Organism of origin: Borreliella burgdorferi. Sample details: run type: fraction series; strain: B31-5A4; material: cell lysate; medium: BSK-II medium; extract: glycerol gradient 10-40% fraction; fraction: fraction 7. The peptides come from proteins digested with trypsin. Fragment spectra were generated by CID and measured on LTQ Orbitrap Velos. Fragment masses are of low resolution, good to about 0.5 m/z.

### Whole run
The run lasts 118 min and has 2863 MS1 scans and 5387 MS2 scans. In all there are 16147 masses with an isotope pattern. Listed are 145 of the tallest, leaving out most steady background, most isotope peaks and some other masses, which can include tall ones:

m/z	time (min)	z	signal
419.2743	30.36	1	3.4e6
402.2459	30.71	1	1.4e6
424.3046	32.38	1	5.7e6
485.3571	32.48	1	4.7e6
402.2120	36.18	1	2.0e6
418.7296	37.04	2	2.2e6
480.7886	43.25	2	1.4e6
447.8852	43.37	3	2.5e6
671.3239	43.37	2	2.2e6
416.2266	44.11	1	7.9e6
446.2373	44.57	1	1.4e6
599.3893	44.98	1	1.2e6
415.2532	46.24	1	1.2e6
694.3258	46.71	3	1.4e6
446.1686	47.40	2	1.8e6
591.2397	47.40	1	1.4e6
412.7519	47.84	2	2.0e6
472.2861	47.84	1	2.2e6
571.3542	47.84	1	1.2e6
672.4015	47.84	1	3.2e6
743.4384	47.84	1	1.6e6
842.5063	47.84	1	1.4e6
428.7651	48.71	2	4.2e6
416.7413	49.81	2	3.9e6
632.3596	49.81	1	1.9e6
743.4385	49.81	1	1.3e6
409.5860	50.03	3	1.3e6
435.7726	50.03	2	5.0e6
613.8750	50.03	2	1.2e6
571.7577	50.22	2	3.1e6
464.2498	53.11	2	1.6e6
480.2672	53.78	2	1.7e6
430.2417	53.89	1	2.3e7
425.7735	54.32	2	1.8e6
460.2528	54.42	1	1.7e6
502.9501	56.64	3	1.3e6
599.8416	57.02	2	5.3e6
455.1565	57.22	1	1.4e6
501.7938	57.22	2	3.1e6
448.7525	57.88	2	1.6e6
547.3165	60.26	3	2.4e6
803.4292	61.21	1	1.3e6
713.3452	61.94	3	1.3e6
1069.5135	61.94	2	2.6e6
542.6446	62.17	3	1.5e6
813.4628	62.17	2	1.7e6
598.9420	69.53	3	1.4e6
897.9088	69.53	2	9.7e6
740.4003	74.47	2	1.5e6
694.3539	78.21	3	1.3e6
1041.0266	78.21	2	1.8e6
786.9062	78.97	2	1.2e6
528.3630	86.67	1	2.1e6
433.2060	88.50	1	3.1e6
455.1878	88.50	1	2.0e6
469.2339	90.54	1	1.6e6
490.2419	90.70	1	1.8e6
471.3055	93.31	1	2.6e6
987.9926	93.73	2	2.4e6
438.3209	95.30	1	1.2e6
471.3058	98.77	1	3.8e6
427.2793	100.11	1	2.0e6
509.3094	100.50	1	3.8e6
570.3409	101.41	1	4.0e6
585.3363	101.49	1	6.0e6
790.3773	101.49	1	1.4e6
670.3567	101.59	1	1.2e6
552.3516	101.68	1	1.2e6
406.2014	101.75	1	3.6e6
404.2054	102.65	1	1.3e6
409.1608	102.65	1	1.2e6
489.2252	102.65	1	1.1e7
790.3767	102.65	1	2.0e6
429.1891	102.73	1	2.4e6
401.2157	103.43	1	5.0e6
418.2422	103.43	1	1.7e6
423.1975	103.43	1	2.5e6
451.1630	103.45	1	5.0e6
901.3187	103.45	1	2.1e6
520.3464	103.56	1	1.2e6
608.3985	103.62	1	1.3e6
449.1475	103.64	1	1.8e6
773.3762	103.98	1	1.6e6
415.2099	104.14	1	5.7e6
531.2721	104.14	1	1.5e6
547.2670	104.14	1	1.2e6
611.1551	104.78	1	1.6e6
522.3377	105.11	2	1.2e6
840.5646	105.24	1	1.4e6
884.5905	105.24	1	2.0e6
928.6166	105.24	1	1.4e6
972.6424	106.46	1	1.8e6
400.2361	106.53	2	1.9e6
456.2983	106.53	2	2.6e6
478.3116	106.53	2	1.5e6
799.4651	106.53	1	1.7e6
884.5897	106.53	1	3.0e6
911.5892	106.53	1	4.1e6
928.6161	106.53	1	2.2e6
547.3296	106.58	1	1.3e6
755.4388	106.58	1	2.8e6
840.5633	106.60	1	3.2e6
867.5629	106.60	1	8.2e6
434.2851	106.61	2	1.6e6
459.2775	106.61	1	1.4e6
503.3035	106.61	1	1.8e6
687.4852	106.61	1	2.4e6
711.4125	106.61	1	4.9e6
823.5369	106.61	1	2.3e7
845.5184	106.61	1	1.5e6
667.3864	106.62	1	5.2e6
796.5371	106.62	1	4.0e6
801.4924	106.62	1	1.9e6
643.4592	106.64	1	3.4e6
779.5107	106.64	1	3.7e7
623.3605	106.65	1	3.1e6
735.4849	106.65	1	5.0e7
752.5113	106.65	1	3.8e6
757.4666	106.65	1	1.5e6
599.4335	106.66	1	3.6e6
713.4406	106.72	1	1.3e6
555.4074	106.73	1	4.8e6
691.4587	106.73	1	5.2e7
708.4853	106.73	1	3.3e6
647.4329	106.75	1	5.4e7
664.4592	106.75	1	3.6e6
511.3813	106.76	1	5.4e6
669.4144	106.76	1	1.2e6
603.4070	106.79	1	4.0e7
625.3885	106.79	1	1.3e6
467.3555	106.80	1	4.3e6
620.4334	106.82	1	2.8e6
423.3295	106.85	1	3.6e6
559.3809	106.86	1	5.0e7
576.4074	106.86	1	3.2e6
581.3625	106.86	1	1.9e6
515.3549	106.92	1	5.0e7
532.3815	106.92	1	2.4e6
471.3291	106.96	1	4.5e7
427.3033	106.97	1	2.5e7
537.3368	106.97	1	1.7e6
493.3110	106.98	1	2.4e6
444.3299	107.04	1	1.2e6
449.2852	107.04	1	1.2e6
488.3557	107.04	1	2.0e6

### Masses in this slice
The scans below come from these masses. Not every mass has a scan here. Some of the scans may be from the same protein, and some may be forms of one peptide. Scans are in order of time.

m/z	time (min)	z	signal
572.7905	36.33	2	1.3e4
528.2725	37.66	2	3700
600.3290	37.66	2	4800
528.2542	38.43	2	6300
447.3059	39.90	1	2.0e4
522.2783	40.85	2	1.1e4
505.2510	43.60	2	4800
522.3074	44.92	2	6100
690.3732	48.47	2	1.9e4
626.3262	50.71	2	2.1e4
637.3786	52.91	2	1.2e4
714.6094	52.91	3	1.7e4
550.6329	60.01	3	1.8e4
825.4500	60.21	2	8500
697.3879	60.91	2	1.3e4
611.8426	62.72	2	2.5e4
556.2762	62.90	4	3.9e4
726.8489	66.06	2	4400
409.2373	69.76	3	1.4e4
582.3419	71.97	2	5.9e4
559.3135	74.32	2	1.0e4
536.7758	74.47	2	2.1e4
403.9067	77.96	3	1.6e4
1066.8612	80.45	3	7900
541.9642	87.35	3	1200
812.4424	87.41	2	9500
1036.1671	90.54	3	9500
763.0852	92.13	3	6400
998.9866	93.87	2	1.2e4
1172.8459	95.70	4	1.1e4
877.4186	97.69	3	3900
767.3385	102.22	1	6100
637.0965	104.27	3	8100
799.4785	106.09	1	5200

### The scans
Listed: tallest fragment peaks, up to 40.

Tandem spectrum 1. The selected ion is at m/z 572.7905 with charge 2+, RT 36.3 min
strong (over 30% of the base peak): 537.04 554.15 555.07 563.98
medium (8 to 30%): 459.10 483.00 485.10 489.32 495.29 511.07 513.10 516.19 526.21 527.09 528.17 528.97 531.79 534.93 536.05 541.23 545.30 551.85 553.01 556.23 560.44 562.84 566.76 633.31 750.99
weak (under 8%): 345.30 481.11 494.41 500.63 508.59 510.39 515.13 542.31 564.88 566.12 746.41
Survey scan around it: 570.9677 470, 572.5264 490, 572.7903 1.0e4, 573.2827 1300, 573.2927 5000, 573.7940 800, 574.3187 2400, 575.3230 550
Identified fragments: none
Possible sequences: no confident match

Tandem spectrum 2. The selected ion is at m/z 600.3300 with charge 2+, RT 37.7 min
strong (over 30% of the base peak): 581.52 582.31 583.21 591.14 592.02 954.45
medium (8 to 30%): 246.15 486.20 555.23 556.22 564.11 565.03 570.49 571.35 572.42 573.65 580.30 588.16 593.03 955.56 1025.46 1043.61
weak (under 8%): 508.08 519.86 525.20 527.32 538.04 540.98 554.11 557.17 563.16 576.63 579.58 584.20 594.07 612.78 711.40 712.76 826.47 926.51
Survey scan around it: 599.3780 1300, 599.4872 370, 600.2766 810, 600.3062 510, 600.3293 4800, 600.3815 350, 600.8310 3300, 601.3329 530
Identified fragments: {"246.15": "y_2 +AR", "1043.61": "y_9", "527.32": "b_4", "711.40": "b_6 +AI", "954.45": "b_8 +NE", "1025.46": "b_9 +A", "580.30": "b_5-H2O", "926.51": "a_8", "591.14": "p-H2O++", "955.56": "b_8 isotope"}
Possible sequences:
1. REQIAINEAR (0.95)

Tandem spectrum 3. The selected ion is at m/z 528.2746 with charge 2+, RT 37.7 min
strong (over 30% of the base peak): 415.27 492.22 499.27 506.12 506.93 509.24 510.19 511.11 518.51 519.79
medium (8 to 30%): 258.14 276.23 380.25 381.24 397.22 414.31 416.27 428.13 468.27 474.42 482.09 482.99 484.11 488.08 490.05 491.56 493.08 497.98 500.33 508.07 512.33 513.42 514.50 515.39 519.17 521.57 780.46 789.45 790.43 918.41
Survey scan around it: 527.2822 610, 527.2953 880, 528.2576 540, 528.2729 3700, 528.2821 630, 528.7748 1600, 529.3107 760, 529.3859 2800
Identified fragments: {"276.23": "y_2 +EK", "518.51": "y_4 +IE", "789.45": "y_7 +AIS", "918.41": "y_8 +E", "780.46": "b_7", "258.14": "y_2-H2O", "519.17": "p-H2O++", "790.43": "y_7 isotope"}
Possible sequences:
1. HEAISIEEK (0.40)
2. anything else (0.60)

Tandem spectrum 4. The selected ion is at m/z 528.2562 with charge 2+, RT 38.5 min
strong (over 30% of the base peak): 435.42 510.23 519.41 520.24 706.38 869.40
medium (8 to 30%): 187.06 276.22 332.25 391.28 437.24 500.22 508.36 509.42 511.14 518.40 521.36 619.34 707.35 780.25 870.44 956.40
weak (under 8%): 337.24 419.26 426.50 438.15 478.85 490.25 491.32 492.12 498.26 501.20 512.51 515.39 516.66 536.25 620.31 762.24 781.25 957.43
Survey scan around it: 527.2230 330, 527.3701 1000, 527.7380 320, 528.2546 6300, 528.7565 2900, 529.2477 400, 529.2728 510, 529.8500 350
Identified fragments: {"276.22": "y_2 +TR", "391.28": "y_3 +D", "520.24": "y_4 +E", "619.34": "y_5 +V", "706.38": "y_6 +S", "869.40": "y_7 +Y", "435.42": "y_7++", "956.40": "y_8 +S", "478.85": "y_8++", "187.06": "b_2 +VS", "437.24": "b_4 +YS", "536.25": "b_5 +V", "780.25": "b_7 +ED", "332.25": "b_3-H2O", "419.26": "b_4-H2O", "518.40": "b_5-H2O", "762.24": "b_7-H2O", "519.41": "p-H2O++", "438.15": "b_4 isotope", "521.36": "y_4 isotope", "620.31": "y_5 isotope", "707.35": "y_6 isotope", "781.25": "b_7 isotope", "870.44": "y_7 isotope", "957.43": "y_8 isotope"}
Possible sequences:
1. VSYSVEDTR (0.99)

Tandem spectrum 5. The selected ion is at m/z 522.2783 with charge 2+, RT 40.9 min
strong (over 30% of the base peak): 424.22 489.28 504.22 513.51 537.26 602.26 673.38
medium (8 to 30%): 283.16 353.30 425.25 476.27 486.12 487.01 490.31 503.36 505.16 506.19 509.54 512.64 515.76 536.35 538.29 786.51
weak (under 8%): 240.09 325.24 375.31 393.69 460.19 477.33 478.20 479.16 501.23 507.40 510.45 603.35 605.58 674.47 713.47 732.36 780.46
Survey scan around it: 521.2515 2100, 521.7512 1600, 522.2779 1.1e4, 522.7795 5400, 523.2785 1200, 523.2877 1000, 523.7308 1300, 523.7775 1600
Identified fragments: {"375.31": "y_3 +EAR", "489.28": "y_4 +N", "602.26": "y_5 +I", "673.38": "y_6 +A", "786.51": "y_7 +I", "393.69": "y_7++", "240.09": "b_2-H2O", "353.30": "b_3-H2O", "424.22": "b_4-H2O", "537.26": "b_5-H2O", "780.46": "b_7-H2O", "513.51": "p-H2O++", "490.31": "y_4 isotope", "603.35": "y_5 isotope", "674.47": "y_6 isotope"}
Possible sequences:
1. EQIAINEAR (0.99)

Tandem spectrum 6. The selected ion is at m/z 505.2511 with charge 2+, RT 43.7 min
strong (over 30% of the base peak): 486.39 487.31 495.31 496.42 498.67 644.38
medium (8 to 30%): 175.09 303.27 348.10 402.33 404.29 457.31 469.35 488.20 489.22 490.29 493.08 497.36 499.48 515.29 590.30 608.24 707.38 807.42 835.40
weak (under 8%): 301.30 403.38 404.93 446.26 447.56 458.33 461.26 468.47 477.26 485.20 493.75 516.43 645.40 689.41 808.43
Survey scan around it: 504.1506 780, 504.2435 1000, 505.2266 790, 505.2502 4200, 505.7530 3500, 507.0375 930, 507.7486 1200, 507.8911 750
Identified fragments: {"303.27": "y_2 +QR", "402.33": "y_3 +V", "515.29": "y_4 +L", "644.38": "y_5 +E", "807.42": "y_6 +Y", "404.29": "y_6++", "495.31": "b_4", "608.24": "b_5 +L", "707.38": "b_6 +V", "835.40": "b_7 +Q", "348.10": "b_3-H2O", "477.26": "b_4-H2O", "590.30": "b_5-H2O", "689.41": "b_6-H2O", "175.09": "y_1 or a_2", "496.42": "p-H2O++", "403.38": "y_3 isotope", "516.43": "y_4 isotope", "645.40": "y_5 isotope", "808.43": "y_6 isotope"}
Possible sequences:
1. DSYELVQR (0.99)

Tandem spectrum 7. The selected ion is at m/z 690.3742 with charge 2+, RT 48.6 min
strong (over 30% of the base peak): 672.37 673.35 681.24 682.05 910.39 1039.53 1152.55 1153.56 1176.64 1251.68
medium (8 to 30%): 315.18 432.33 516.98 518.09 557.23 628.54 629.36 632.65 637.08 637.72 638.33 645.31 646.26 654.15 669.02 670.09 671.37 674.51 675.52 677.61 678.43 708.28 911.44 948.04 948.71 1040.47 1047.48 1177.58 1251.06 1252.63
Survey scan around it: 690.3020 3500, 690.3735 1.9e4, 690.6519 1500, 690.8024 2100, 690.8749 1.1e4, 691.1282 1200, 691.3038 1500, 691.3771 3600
Identified fragments: {"432.33": "y_4", "708.28": "y_6 +YI", "910.39": "y_8 +SD", "1039.53": "y_9 +E", "1152.55": "y_10 +I", "1251.68": "y_11 +V", "557.23": "b_5", "672.37": "b_6 +D", "1047.48": "b_9 +YIV", "1176.64": "b_10 +E", "315.18": "y_3-H2O", "681.24": "p-H2O++", "673.35": "b_6 isotope", "911.44": "y_8 isotope", "1040.47": "y_9 isotope", "1153.56": "y_10 isotope", "1177.58": "b_10 isotope", "1252.63": "y_11 isotope"}
Possible sequences:
1. KVIESDYIVEGK (0.99)

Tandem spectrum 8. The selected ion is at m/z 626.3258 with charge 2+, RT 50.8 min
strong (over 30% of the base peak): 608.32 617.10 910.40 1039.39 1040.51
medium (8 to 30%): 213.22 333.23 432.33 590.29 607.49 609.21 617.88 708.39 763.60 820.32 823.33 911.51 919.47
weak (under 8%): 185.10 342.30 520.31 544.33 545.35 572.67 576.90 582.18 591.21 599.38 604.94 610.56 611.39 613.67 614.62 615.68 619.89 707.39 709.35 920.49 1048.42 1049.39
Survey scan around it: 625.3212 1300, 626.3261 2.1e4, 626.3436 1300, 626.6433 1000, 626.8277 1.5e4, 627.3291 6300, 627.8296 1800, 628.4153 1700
Relative to scan 7, this peptide measures about 128.10 Da lighter. Shared peaks include scan 7's y_4, y_6, y_8 and y_9. Moved by the same mass: scan 7's b_6 to 544.33 (b_5 here), b_9 to 919.47 (b_8 here), b_10 to 1048.42 (b_9 here).
Identified fragments: {"333.23": "y_3 +EGK", "432.33": "y_4 +V", "545.35": "y_5 +I", "708.39": "y_6 +Y", "823.33": "y_7 +D", "910.40": "y_8 +S", "1039.39": "y_9 +E", "520.31": "y_9++", "576.90": "y_10++ +I", "213.22": "b_2 +VI", "342.30": "b_3 +E", "544.33": "b_5 +SD", "707.39": "b_6 +Y", "820.32": "b_7 +I", "919.47": "b_8 +V", "1048.42": "b_9 +E", "185.10": "a_2", "617.10": "p-H2O++", "709.35": "y_6 isotope", "911.51": "y_8 isotope", "920.49": "b_8 isotope", "1040.51": "y_9 isotope", "1049.39": "b_9 isotope"}
Possible sequences:
1. VIESDYIVEGK (0.99)

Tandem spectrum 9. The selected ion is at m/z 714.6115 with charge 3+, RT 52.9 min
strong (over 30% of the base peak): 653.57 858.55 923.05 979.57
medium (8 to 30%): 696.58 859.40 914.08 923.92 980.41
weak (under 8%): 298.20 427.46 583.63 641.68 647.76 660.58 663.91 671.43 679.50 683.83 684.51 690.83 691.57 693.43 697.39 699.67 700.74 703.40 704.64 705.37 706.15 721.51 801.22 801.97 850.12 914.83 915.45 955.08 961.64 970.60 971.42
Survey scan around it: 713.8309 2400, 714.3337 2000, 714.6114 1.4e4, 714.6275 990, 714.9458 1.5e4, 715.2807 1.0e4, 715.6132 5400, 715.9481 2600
Identified fragments: {"663.91": "y_10++", "721.51": "y_11++ +D", "801.22": "y_12++ +C(+57.02)", "858.55": "y_13++ +N", "923.05": "y_14++ +E", "979.57": "y_15++ +L", "653.57": "y_15+++", "298.20": "b_3 +ALL", "955.08": "b_15++", "914.08": "y_14-H2O++"}
Possible sequences:
1. ALLENC(+57.02)DC(+57.02)FC(+57.02)HDEN(+0.98)ESK (0.90)

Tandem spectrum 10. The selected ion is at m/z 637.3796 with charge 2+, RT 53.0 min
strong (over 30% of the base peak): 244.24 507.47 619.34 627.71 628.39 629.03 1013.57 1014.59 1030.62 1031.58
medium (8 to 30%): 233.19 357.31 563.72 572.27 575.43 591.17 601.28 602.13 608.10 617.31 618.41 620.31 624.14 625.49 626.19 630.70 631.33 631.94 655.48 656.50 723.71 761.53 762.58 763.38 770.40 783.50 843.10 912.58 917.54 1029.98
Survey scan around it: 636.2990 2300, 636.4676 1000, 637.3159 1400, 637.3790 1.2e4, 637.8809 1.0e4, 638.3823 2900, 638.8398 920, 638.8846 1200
Identified fragments: {"244.24": "y_2 +PK", "357.31": "y_3 +L", "655.48": "y_6 +GKI", "783.50": "y_7 +Q", "912.58": "y_8 +E", "1013.57": "y_9 +T", "507.47": "y_9++", "619.34": "b_5", "917.54": "b_8 +GKI", "1030.62": "b_9 +L", "601.28": "b_5-H2O", "233.19": "a_2", "628.39": "p-H2O++", "620.31": "b_5 isotope", "656.50": "y_6 isotope", "1014.59": "y_9 isotope", "1031.58": "b_9 isotope"}
Possible sequences:
1. FITEQGKILPK (0.99)

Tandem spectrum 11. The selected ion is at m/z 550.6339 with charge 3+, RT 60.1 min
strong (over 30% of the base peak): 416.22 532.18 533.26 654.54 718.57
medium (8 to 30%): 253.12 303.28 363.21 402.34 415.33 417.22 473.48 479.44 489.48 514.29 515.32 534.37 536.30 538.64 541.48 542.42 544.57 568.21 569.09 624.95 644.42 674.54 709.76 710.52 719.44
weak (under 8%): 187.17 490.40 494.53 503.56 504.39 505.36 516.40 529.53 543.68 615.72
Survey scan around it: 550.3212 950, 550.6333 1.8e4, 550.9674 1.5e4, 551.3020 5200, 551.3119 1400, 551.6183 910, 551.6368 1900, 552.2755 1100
Compared with scan 6, this peptide measures about 640.39 Da heavier. The peaks in common include scan 6's y_2, y_3, y_4 and y_5.
Identified fragments: {"303.28": "y_2 +QR", "402.34": "y_3 +V", "515.32": "y_4 +L", "644.42": "y_5 +E", "505.36": "y_8++ +DSY", "654.54": "y_11++ +GIK", "718.57": "y_12++ +Q", "479.44": "y_12+++", "568.21": "b_10++", "624.95": "b_11++ +L", "674.54": "b_12++ +V", "187.17": "a_2", "516.40": "y_4 isotope"}
Possible sequences:
1. TLQGIKDSYELVQR (0.99)

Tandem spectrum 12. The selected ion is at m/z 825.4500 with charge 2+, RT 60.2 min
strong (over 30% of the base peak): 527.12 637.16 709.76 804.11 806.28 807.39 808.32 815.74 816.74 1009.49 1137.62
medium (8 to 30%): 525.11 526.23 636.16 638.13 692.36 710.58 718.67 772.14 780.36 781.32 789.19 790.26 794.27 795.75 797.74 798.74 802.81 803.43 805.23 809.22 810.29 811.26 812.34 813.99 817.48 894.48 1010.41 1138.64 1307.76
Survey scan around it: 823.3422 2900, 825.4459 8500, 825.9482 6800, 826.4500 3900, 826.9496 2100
Identified fragments: {"807.39": "y_6", "894.48": "y_7 +S", "1009.49": "y_8 +D", "1137.62": "y_9 +K", "1307.76": "y_11 +GI", "718.67": "y_12++ +Q", "816.74": "p-H2O++", "808.32": "y_6 isotope", "1010.41": "y_8 isotope", "1138.64": "y_9 isotope"}
Possible sequences:
1. TLQGIKDSYELVQR (0.90)

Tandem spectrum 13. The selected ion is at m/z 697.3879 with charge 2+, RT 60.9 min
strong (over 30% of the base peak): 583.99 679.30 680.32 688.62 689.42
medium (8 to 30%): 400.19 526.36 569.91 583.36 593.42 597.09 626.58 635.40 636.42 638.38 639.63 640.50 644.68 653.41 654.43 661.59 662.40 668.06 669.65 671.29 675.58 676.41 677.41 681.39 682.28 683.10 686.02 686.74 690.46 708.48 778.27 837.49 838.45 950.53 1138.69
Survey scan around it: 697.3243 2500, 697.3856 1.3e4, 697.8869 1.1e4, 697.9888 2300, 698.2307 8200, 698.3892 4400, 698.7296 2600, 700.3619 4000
Identified fragments: {"708.48": "y_5", "837.49": "y_6 +E", "950.53": "y_7 +I", "526.36": "y_8++ +T", "1138.69": "y_9 +S", "569.91": "y_9++", "626.58": "y_10++ +L", "688.62": "p-H2O++", "838.45": "y_6 isotope"}
Possible sequences:
1. AALSTIEYLKER (0.99)

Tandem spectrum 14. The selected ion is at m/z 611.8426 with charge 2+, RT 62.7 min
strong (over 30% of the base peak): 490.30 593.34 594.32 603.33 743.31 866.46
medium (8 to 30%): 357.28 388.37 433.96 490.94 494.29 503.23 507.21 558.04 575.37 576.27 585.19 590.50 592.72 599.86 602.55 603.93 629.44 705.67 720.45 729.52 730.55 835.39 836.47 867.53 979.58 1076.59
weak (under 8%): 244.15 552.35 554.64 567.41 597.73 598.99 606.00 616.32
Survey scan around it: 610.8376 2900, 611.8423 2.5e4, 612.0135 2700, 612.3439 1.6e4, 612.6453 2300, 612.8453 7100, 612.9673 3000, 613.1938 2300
Identified fragments: {"388.37": "y_3 +LQK", "503.23": "y_4 +D", "616.32": "y_5 +L", "729.52": "y_6 +I", "866.46": "y_7 +H", "433.96": "y_7++", "979.58": "y_8 +I", "490.30": "y_8++", "554.64": "y_9++ +E", "244.15": "b_2 +NE", "357.28": "b_3 +I", "494.29": "b_4 +H", "720.45": "b_6 +IL", "835.39": "b_7 +D", "1076.59": "b_9 +LQ", "603.33": "p-H2O++", "730.55": "y_6 isotope", "836.47": "b_7 isotope", "867.53": "y_7 isotope"}
Possible sequences:
1. NEIHILDLQK (0.99)

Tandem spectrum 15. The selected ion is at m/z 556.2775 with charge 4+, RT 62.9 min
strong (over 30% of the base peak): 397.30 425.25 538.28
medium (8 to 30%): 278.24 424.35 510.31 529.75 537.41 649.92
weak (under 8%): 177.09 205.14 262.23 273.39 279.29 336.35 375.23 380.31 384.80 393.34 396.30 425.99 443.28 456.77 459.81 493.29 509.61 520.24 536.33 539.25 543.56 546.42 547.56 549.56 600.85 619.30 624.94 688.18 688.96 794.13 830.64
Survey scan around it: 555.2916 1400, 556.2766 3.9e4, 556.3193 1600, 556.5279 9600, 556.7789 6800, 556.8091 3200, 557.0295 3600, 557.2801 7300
Identified fragments: {"794.13": "y_14++", "529.75": "y_14+++", "649.92": "y_17+++ +FNV", "537.41": "b_4", "520.24": "b_4-NH3", "619.30": "b_5-NH3"}
Possible sequences:
1. C(+57.02)DFNVPLKEGSISDDTRIR (0.90)

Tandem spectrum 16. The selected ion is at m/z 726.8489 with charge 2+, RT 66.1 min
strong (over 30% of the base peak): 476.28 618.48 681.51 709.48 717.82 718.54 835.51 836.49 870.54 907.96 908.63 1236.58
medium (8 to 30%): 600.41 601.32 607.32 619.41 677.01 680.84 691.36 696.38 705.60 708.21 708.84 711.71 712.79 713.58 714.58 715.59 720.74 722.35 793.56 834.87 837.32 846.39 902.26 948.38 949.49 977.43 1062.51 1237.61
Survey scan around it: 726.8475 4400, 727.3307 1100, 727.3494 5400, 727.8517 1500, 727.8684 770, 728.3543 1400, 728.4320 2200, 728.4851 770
Identified fragments: {"476.28": "y_4", "607.32": "y_5 +M", "722.35": "y_6 +D", "835.51": "y_7 +L", "948.38": "y_8 +L", "1062.51": "y_9 +N", "1236.58": "y_11 +SS", "846.39": "b_8", "977.43": "b_9 +M", "600.41": "b_6-H2O", "601.32": "b_6-NH3", "618.48": "b_6 or y_11++", "717.82": "p-H2O++", "836.49": "y_7 isotope", "949.49": "y_8 isotope", "1237.61": "y_11 isotope"}
Possible sequences:
1. SESSNLLDMSIEK (0.99)

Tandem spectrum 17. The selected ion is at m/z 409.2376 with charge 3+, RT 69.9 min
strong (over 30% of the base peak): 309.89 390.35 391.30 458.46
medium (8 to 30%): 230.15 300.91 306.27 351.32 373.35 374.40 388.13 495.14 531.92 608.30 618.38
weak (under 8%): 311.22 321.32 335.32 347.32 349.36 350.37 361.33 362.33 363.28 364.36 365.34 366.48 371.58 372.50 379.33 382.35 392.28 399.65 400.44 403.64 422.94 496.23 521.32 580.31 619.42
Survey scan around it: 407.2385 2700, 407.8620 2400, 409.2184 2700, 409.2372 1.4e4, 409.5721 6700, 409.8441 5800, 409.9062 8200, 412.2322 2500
Identified fragments: {"521.32": "y_4", "618.38": "y_5 +P", "309.89": "y_5++", "422.94": "y_7++ +LL", "458.46": "y_8++ +A", "531.92": "y_9++ +M(+15.99)", "311.22": "b_2 +YM(+15.99)", "495.14": "b_4 +AL", "608.30": "b_5 +L", "496.23": "b_4 isotope", "619.42": "y_5 isotope"}
Possible sequences:
1. YM(+15.99)ALLPFVKK (0.99)

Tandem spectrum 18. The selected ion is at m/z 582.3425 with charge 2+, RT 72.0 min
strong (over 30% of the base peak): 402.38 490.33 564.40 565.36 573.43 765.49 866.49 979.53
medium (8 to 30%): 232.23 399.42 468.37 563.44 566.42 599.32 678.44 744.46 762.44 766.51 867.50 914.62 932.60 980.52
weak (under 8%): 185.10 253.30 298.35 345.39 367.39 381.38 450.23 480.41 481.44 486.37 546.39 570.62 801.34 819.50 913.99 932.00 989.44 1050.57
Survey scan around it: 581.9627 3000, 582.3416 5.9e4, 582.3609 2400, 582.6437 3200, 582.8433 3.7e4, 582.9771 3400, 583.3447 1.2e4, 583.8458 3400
Identified fragments: {"232.23": "y_2 +GR", "345.39": "y_3 +I", "402.38": "y_4 +G", "565.36": "y_5 +Y", "678.44": "y_6 +I", "765.49": "y_7 +S", "866.49": "y_8 +T", "979.53": "y_9 +L", "490.33": "y_9++", "1050.57": "y_10 +A", "185.10": "b_2 +IA", "298.35": "b_3 +L", "399.42": "b_4 +T", "486.37": "b_5 +S", "599.32": "b_6 +I", "762.44": "b_7 +Y", "819.50": "b_8 +G", "932.60": "b_9 +I", "481.44": "y_9-H2O++", "381.38": "b_4-H2O", "468.37": "b_5-H2O", "744.46": "b_7-H2O", "914.62": "b_9-H2O", "573.43": "p-H2O++", "566.42": "y_5 isotope", "766.51": "y_7 isotope", "867.50": "y_8 isotope", "980.52": "y_9 isotope"}
Possible sequences:
1. IALTSIYGIGR (0.99)

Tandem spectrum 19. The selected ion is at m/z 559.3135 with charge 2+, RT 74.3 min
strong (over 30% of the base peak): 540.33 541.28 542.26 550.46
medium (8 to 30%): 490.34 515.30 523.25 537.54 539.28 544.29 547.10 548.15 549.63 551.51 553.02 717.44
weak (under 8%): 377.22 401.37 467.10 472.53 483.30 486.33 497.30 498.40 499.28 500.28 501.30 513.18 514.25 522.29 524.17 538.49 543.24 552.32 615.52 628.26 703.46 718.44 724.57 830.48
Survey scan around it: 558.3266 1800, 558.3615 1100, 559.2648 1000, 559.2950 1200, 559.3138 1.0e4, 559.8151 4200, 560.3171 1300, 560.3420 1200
Identified fragments: {"377.22": "y_3 +DSR", "490.34": "y_4 +I", "717.44": "y_6 +NL", "830.48": "y_7 +I", "401.37": "b_4", "515.30": "b_5 +N", "497.30": "b_5-H2O", "550.46": "p-H2O++", "718.44": "y_6 isotope"}
Possible sequences:
1. SSLINLIDSR (0.99)

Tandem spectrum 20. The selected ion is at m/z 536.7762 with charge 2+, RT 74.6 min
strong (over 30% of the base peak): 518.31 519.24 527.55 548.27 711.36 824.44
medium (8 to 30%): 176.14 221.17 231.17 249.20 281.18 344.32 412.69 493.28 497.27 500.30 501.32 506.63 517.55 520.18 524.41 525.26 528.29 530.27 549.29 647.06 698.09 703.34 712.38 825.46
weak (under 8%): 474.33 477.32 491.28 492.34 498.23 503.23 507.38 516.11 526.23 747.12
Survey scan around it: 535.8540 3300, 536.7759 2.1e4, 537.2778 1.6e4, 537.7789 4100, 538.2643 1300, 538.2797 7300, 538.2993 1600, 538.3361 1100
Identified fragments: {"548.27": "y_4", "711.36": "y_5 +Y", "824.44": "y_6 +I", "412.69": "y_6++", "249.20": "b_2 +FT", "525.26": "b_4 +IY", "530.27": "y_4-H2O", "231.17": "b_2-H2O", "344.32": "b_3-H2O", "221.17": "a_2", "497.27": "a_4", "527.55": "p-H2O++", "526.23": "b_4 isotope", "549.29": "y_4 isotope", "712.38": "y_5 isotope", "825.46": "y_6 isotope"}
Possible sequences:
1. FTIYPFER (0.90)

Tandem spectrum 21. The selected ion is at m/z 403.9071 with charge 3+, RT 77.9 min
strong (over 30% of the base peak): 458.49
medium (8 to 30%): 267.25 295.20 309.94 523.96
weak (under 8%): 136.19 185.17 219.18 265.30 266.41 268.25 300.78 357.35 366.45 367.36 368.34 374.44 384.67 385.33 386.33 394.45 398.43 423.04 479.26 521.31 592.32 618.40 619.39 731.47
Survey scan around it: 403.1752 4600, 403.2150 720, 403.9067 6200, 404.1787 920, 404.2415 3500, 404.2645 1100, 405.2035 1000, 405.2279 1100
Against scan 17, the neutral mass is about 15.99 Da lighter. The peaks in common include scan 17's y_5, y_5++, y_7++ and y_8++. Moved by the same mass, divided by the ion's charge: that scan's b_2 to 295.20, b_4 to 479.26, b_5 to 592.32, y_9++ to 523.96.
Identified fragments: {"618.40": "y_5", "309.94": "y_5++", "731.47": "y_6 +L", "366.45": "y_6++", "423.04": "y_7++ +L", "458.49": "y_8++ +A", "523.96": "y_9++ +M", "295.20": "b_2 +YM", "479.26": "b_4 +AL", "592.32": "b_5 +L", "267.25": "a_2", "619.39": "y_5 isotope"}
Possible sequences:
1. YMALLPFVKK (0.99)

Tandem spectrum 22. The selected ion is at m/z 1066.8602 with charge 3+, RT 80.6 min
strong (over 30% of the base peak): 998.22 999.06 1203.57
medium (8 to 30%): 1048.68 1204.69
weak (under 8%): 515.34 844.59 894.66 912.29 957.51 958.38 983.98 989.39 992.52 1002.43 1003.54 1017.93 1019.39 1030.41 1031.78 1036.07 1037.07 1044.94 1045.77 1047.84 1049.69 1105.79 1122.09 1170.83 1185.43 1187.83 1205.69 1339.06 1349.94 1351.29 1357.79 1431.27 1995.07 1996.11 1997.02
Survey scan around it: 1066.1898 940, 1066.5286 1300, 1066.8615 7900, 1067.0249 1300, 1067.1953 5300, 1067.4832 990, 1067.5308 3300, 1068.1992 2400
Identified fragments: {"1357.79": "y_11", "1995.07": "y_17", "998.22": "y_17++", "1047.84": "y_18++ +V", "515.34": "b_6", "844.59": "b_9 +DLT", "957.51": "b_10 +L", "1203.57": "b_12 +FV", "1002.43": "b_19++", "1204.69": "b_12 isotope", "1996.11": "y_17 isotope"}
Possible sequences:
1. SGANGKDLTLFVPPNTEVYNENDGTLLYR as its M+1 isotope (0.25)
2. SGAN(+0.98)GKDLTLFVPPNTEVYNENDGTLLYR (0.15)
3. SGANGKDLTLFVPPN(+0.98)TEVYNENDGTLLYR (0.15)
4. SGANGKDLTLFVPPNTEVYN(+0.98)ENDGTLLYR (0.15)
5. anything else (0.30)

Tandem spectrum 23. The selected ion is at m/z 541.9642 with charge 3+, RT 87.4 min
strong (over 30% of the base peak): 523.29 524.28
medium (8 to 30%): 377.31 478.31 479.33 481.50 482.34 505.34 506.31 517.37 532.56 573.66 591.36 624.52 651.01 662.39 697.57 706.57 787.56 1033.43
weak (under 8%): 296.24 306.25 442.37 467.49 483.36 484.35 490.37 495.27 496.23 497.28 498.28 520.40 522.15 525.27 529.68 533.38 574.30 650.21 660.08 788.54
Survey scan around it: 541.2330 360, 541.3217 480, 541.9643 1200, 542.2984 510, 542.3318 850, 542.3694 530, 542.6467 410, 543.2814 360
Identified fragments: {"306.25": "y_2 +MR", "377.31": "y_3 +A", "478.31": "y_4 +T", "591.36": "y_5 +I", "296.24": "y_5++", "662.39": "y_6 +A", "506.31": "y_9++ +EGY", "706.57": "y_13++", "517.37": "b_10++", "624.52": "b_12++ +IT", "660.08": "b_13++ +A", "574.30": "y_5-NH3", "697.57": "y_13-H2O++", "651.01": "b_13-H2O++", "479.33": "y_4 isotope"}
Possible sequences:
1. VLLSSIEGYAITAMR (0.99)

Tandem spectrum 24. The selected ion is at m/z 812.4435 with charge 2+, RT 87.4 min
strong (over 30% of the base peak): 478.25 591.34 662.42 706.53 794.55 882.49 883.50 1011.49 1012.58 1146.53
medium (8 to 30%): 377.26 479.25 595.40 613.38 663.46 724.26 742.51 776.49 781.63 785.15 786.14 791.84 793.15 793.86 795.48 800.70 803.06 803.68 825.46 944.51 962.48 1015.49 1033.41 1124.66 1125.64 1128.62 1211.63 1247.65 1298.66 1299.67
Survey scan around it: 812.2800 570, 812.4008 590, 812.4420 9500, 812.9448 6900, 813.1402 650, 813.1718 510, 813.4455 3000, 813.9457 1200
The same neutral mass as scan 23, in a different charge state and at about the same time. Shared peaks include scan 23's y_3, y_4, y_5, y_6 and y_13++.
Identified fragments: {"377.26": "y_3 +AMR", "478.25": "y_4 +T", "591.34": "y_5 +I", "662.42": "y_6 +A", "825.46": "y_7 +Y", "882.49": "y_8 +G", "1011.49": "y_9 +E", "1124.66": "y_10 +I", "1211.63": "y_11 +S", "1298.66": "y_12 +S", "706.53": "y_13++ +L", "613.38": "b_6", "742.51": "b_7 +E", "962.48": "b_9 +GY", "1146.53": "b_11 +AI", "1247.65": "b_12 +T", "595.40": "b_6-H2O", "944.51": "b_9-H2O", "1015.49": "b_10-H2O", "1128.62": "b_11-H2O", "803.68": "p-H2O++", "479.25": "y_4 isotope", "663.46": "y_6 isotope", "883.50": "y_8 isotope", "1012.58": "y_9 isotope", "1125.64": "y_10 isotope", "1299.67": "y_12 isotope"}
Possible sequences:
1. VLLSSIEGYAITAMR (0.99)

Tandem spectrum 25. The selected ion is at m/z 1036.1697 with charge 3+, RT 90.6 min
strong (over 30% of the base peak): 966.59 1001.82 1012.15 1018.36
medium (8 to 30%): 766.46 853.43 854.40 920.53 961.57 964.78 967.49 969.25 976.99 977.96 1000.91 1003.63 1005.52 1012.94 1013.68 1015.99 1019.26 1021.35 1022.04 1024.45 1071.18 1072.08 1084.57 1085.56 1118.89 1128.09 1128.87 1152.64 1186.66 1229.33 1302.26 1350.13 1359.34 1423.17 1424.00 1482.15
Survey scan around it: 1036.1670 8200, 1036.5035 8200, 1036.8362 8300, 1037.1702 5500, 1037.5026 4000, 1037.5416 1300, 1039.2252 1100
Identified fragments: {"766.46": "y_6", "853.43": "y_7 +S", "966.59": "y_8 +L", "1152.64": "y_10 +SV", "961.57": "y_17++", "1012.15": "y_18++ +T", "1084.57": "b_10", "920.53": "b_17++", "977.96": "b_18++ +D", "1071.18": "b_20++ +SV", "1302.26": "b_24++", "1423.17": "b_26++ +IE", "969.25": "b_18-H2O++", "854.40": "y_7 isotope", "967.49": "y_8 isotope", "1085.56": "b_10 isotope"}
Possible sequences:
1. SVSREPVSLETPIGEEEDSVLSDFIEDK (0.90)

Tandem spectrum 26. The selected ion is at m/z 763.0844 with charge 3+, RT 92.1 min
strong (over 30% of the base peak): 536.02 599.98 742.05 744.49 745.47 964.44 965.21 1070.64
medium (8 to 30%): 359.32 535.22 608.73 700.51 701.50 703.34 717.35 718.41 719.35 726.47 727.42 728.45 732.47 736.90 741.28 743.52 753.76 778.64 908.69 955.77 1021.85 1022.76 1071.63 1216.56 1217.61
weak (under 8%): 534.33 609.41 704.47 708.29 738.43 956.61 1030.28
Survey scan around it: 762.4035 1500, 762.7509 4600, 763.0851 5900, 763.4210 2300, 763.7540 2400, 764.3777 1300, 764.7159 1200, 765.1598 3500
Identified fragments: {"359.32": "y_3 +DPK", "732.47": "y_6 +FII", "536.02": "y_10++", "1030.28": "y_19++", "1216.56": "b_11", "608.73": "b_11++", "964.44": "b_18++", "599.98": "b_11-H2O++", "955.77": "b_18-H2O++ or y_9-H2O", "1070.64": "y_10 or b_20++", "1217.61": "b_11 isotope"}
Possible sequences:
1. NLTGIKDMETLPGAIFIIDPK as its M+1 isotope (0.65)
2. N(+0.98)LTGIKDMETLPGAIFIIDPK (0.20)
3. anything else (0.15)
Either deamidation, or the instrument picked a heavier isotope.

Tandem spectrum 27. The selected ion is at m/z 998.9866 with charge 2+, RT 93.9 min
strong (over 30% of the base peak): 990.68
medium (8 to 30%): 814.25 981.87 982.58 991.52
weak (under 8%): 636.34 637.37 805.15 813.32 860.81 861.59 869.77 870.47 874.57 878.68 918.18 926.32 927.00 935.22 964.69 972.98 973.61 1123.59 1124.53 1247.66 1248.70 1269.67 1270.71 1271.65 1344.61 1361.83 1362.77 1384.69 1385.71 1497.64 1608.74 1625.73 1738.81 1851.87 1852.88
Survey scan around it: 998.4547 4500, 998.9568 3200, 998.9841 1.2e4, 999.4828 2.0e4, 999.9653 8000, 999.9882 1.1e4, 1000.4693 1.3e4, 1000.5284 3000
Identified fragments: none
Possible sequences: no confident match

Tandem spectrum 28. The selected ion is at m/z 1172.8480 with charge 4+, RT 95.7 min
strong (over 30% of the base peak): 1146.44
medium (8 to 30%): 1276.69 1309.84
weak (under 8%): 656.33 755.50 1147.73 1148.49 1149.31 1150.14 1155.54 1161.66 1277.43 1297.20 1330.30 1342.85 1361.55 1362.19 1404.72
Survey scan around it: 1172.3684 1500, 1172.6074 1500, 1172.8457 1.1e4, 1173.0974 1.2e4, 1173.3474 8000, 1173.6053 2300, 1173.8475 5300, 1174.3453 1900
Identified fragments: none
Possible sequences: no confident match

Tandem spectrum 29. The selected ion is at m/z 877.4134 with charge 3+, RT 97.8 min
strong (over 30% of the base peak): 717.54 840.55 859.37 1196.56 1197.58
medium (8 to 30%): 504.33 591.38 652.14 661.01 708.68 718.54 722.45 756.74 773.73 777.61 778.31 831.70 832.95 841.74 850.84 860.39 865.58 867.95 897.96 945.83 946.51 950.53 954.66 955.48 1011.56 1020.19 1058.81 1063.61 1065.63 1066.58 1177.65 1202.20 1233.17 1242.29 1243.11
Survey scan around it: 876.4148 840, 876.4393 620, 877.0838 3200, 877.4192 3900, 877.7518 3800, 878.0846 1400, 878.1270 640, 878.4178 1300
Identified fragments: {"504.33": "y_4", "591.38": "y_5 +S", "722.45": "y_6 +M", "950.53": "y_8 +DI", "1065.63": "y_9 +D", "1196.56": "y_10 +M", "661.01": "b_13++", "717.54": "b_14++ +I", "840.55": "b_16++ +MD", "897.96": "b_17++ +D", "954.66": "b_18++ +I", "1020.19": "b_19++ +M", "1063.61": "b_20++ +S", "1177.65": "b_22++ +DL", "652.14": "b_13-H2O++", "708.68": "b_14-H2O++", "831.70": "b_16-H2O++", "1233.17": "b_23-H2O++", "1242.29": "b_23++ or y_23-H2O++", "1066.58": "y_9 isotope", "1197.58": "y_10 isotope"}
Possible sequences:
1. KLIDTAGDYGTANIMDDIMSDLEK as its M+1 isotope (0.90)

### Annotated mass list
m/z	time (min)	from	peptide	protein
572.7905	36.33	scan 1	unlabelled	-
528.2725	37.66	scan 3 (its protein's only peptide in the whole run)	HEAISIEEK (only a guess)	grpE, if the peptide is right (rests on one peptide)
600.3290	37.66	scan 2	REQIAINEAR	rpsB
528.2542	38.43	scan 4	VSYSVEDTR	rpoA
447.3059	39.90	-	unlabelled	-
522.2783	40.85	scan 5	EQIAINEAR	rpsB
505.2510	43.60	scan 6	DSYELVQR	rpsB
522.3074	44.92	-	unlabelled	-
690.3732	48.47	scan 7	KVIESDYIVEGK	rpsM
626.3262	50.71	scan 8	VIESDYIVEGK	rpsM
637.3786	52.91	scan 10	FITEQGKILPK	rpsR
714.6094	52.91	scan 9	ALLENC(+57.02)DC(+57.02)FC(+57.02)HDEN(+0.98)ESK	napA
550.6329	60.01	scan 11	TLQGIKDSYELVQR	rpsB
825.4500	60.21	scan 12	TLQGIKDSYELVQR	rpsB
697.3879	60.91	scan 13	AALSTIEYLKER	pgk
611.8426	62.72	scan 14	NEIHILDLQK	rpsB
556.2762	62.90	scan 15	C(+57.02)DFNVPLKEGSISDDTRIR	pgk
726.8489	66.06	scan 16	SESSNLLDMSIEK	rpoA
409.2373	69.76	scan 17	YM(+15.99)ALLPFVKK	rpsR
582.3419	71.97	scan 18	IALTSIYGIGR	rpsM
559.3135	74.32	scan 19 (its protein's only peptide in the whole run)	SSLINLIDSR	rsgA (rests on one peptide)
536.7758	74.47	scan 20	FTIYPFER	rpoA
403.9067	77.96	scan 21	YMALLPFVKK	rpsR
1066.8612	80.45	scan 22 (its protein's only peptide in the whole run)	SGANGKDLTLFVPPNTEVYNENDGTLLYR as its M+1 isotope (only a guess)	obg, if the peptide is right (rests on one peptide)
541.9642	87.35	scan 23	VLLSSIEGYAITAMR	rpoA
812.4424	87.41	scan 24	VLLSSIEGYAITAMR	rpoA
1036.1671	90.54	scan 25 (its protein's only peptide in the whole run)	SVSREPVSLETPIGEEEDSVLSDFIEDK	rpoD (rests on one peptide)
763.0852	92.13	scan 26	NLTGIKDMETLPGAIFIIDPK as its M+1 isotope (uncertain)	rpsB
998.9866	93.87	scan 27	unlabelled	-
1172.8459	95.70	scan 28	unlabelled	-
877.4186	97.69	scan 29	KLIDTAGDYGTANIMDDIMSDLEK as its M+1 isotope	napA
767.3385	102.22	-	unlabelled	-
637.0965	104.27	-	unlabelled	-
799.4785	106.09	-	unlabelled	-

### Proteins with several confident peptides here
- Scans 2, 5, 6, 11, 12, 14 and 26: 6 peptides of Small ribosomal subunit protein uS2 (rpsB, O51149). These scans cover residues 36-59 and 147-177 of its 260 residues.
- Scans 4, 16, 20, 23 and 24: 4 peptides of DNA-directed RNA polymerase subunit alpha (rpoA, O51455). These scans cover residues 30-37, 50-64, 194-202 and 258-270 of its 344 residues.
- Scans 7, 8 and 18: 3 peptides of Small ribosomal subunit protein uS13 (rpsM, O51453). These scans cover residues 17-27 and 58-69 of its 125 residues.
- Scans 9 and 29: 2 peptides of Neutrophil activating protein A (NapA) (napA, O51633). These scans cover residues 125-148 and 155-171 of its 178 residues.
- Scans 10, 17 and 21: 2 peptides of Small ribosomal subunit protein bS18 (rpsR, O51140). These scans cover residues 55-65 and 87-96 of its 96 residues.
- Scans 13 and 15: 2 peptides of Phosphoglycerate kinase (pgk, Q59181). These scans cover residues 21-51 of its 393 residues.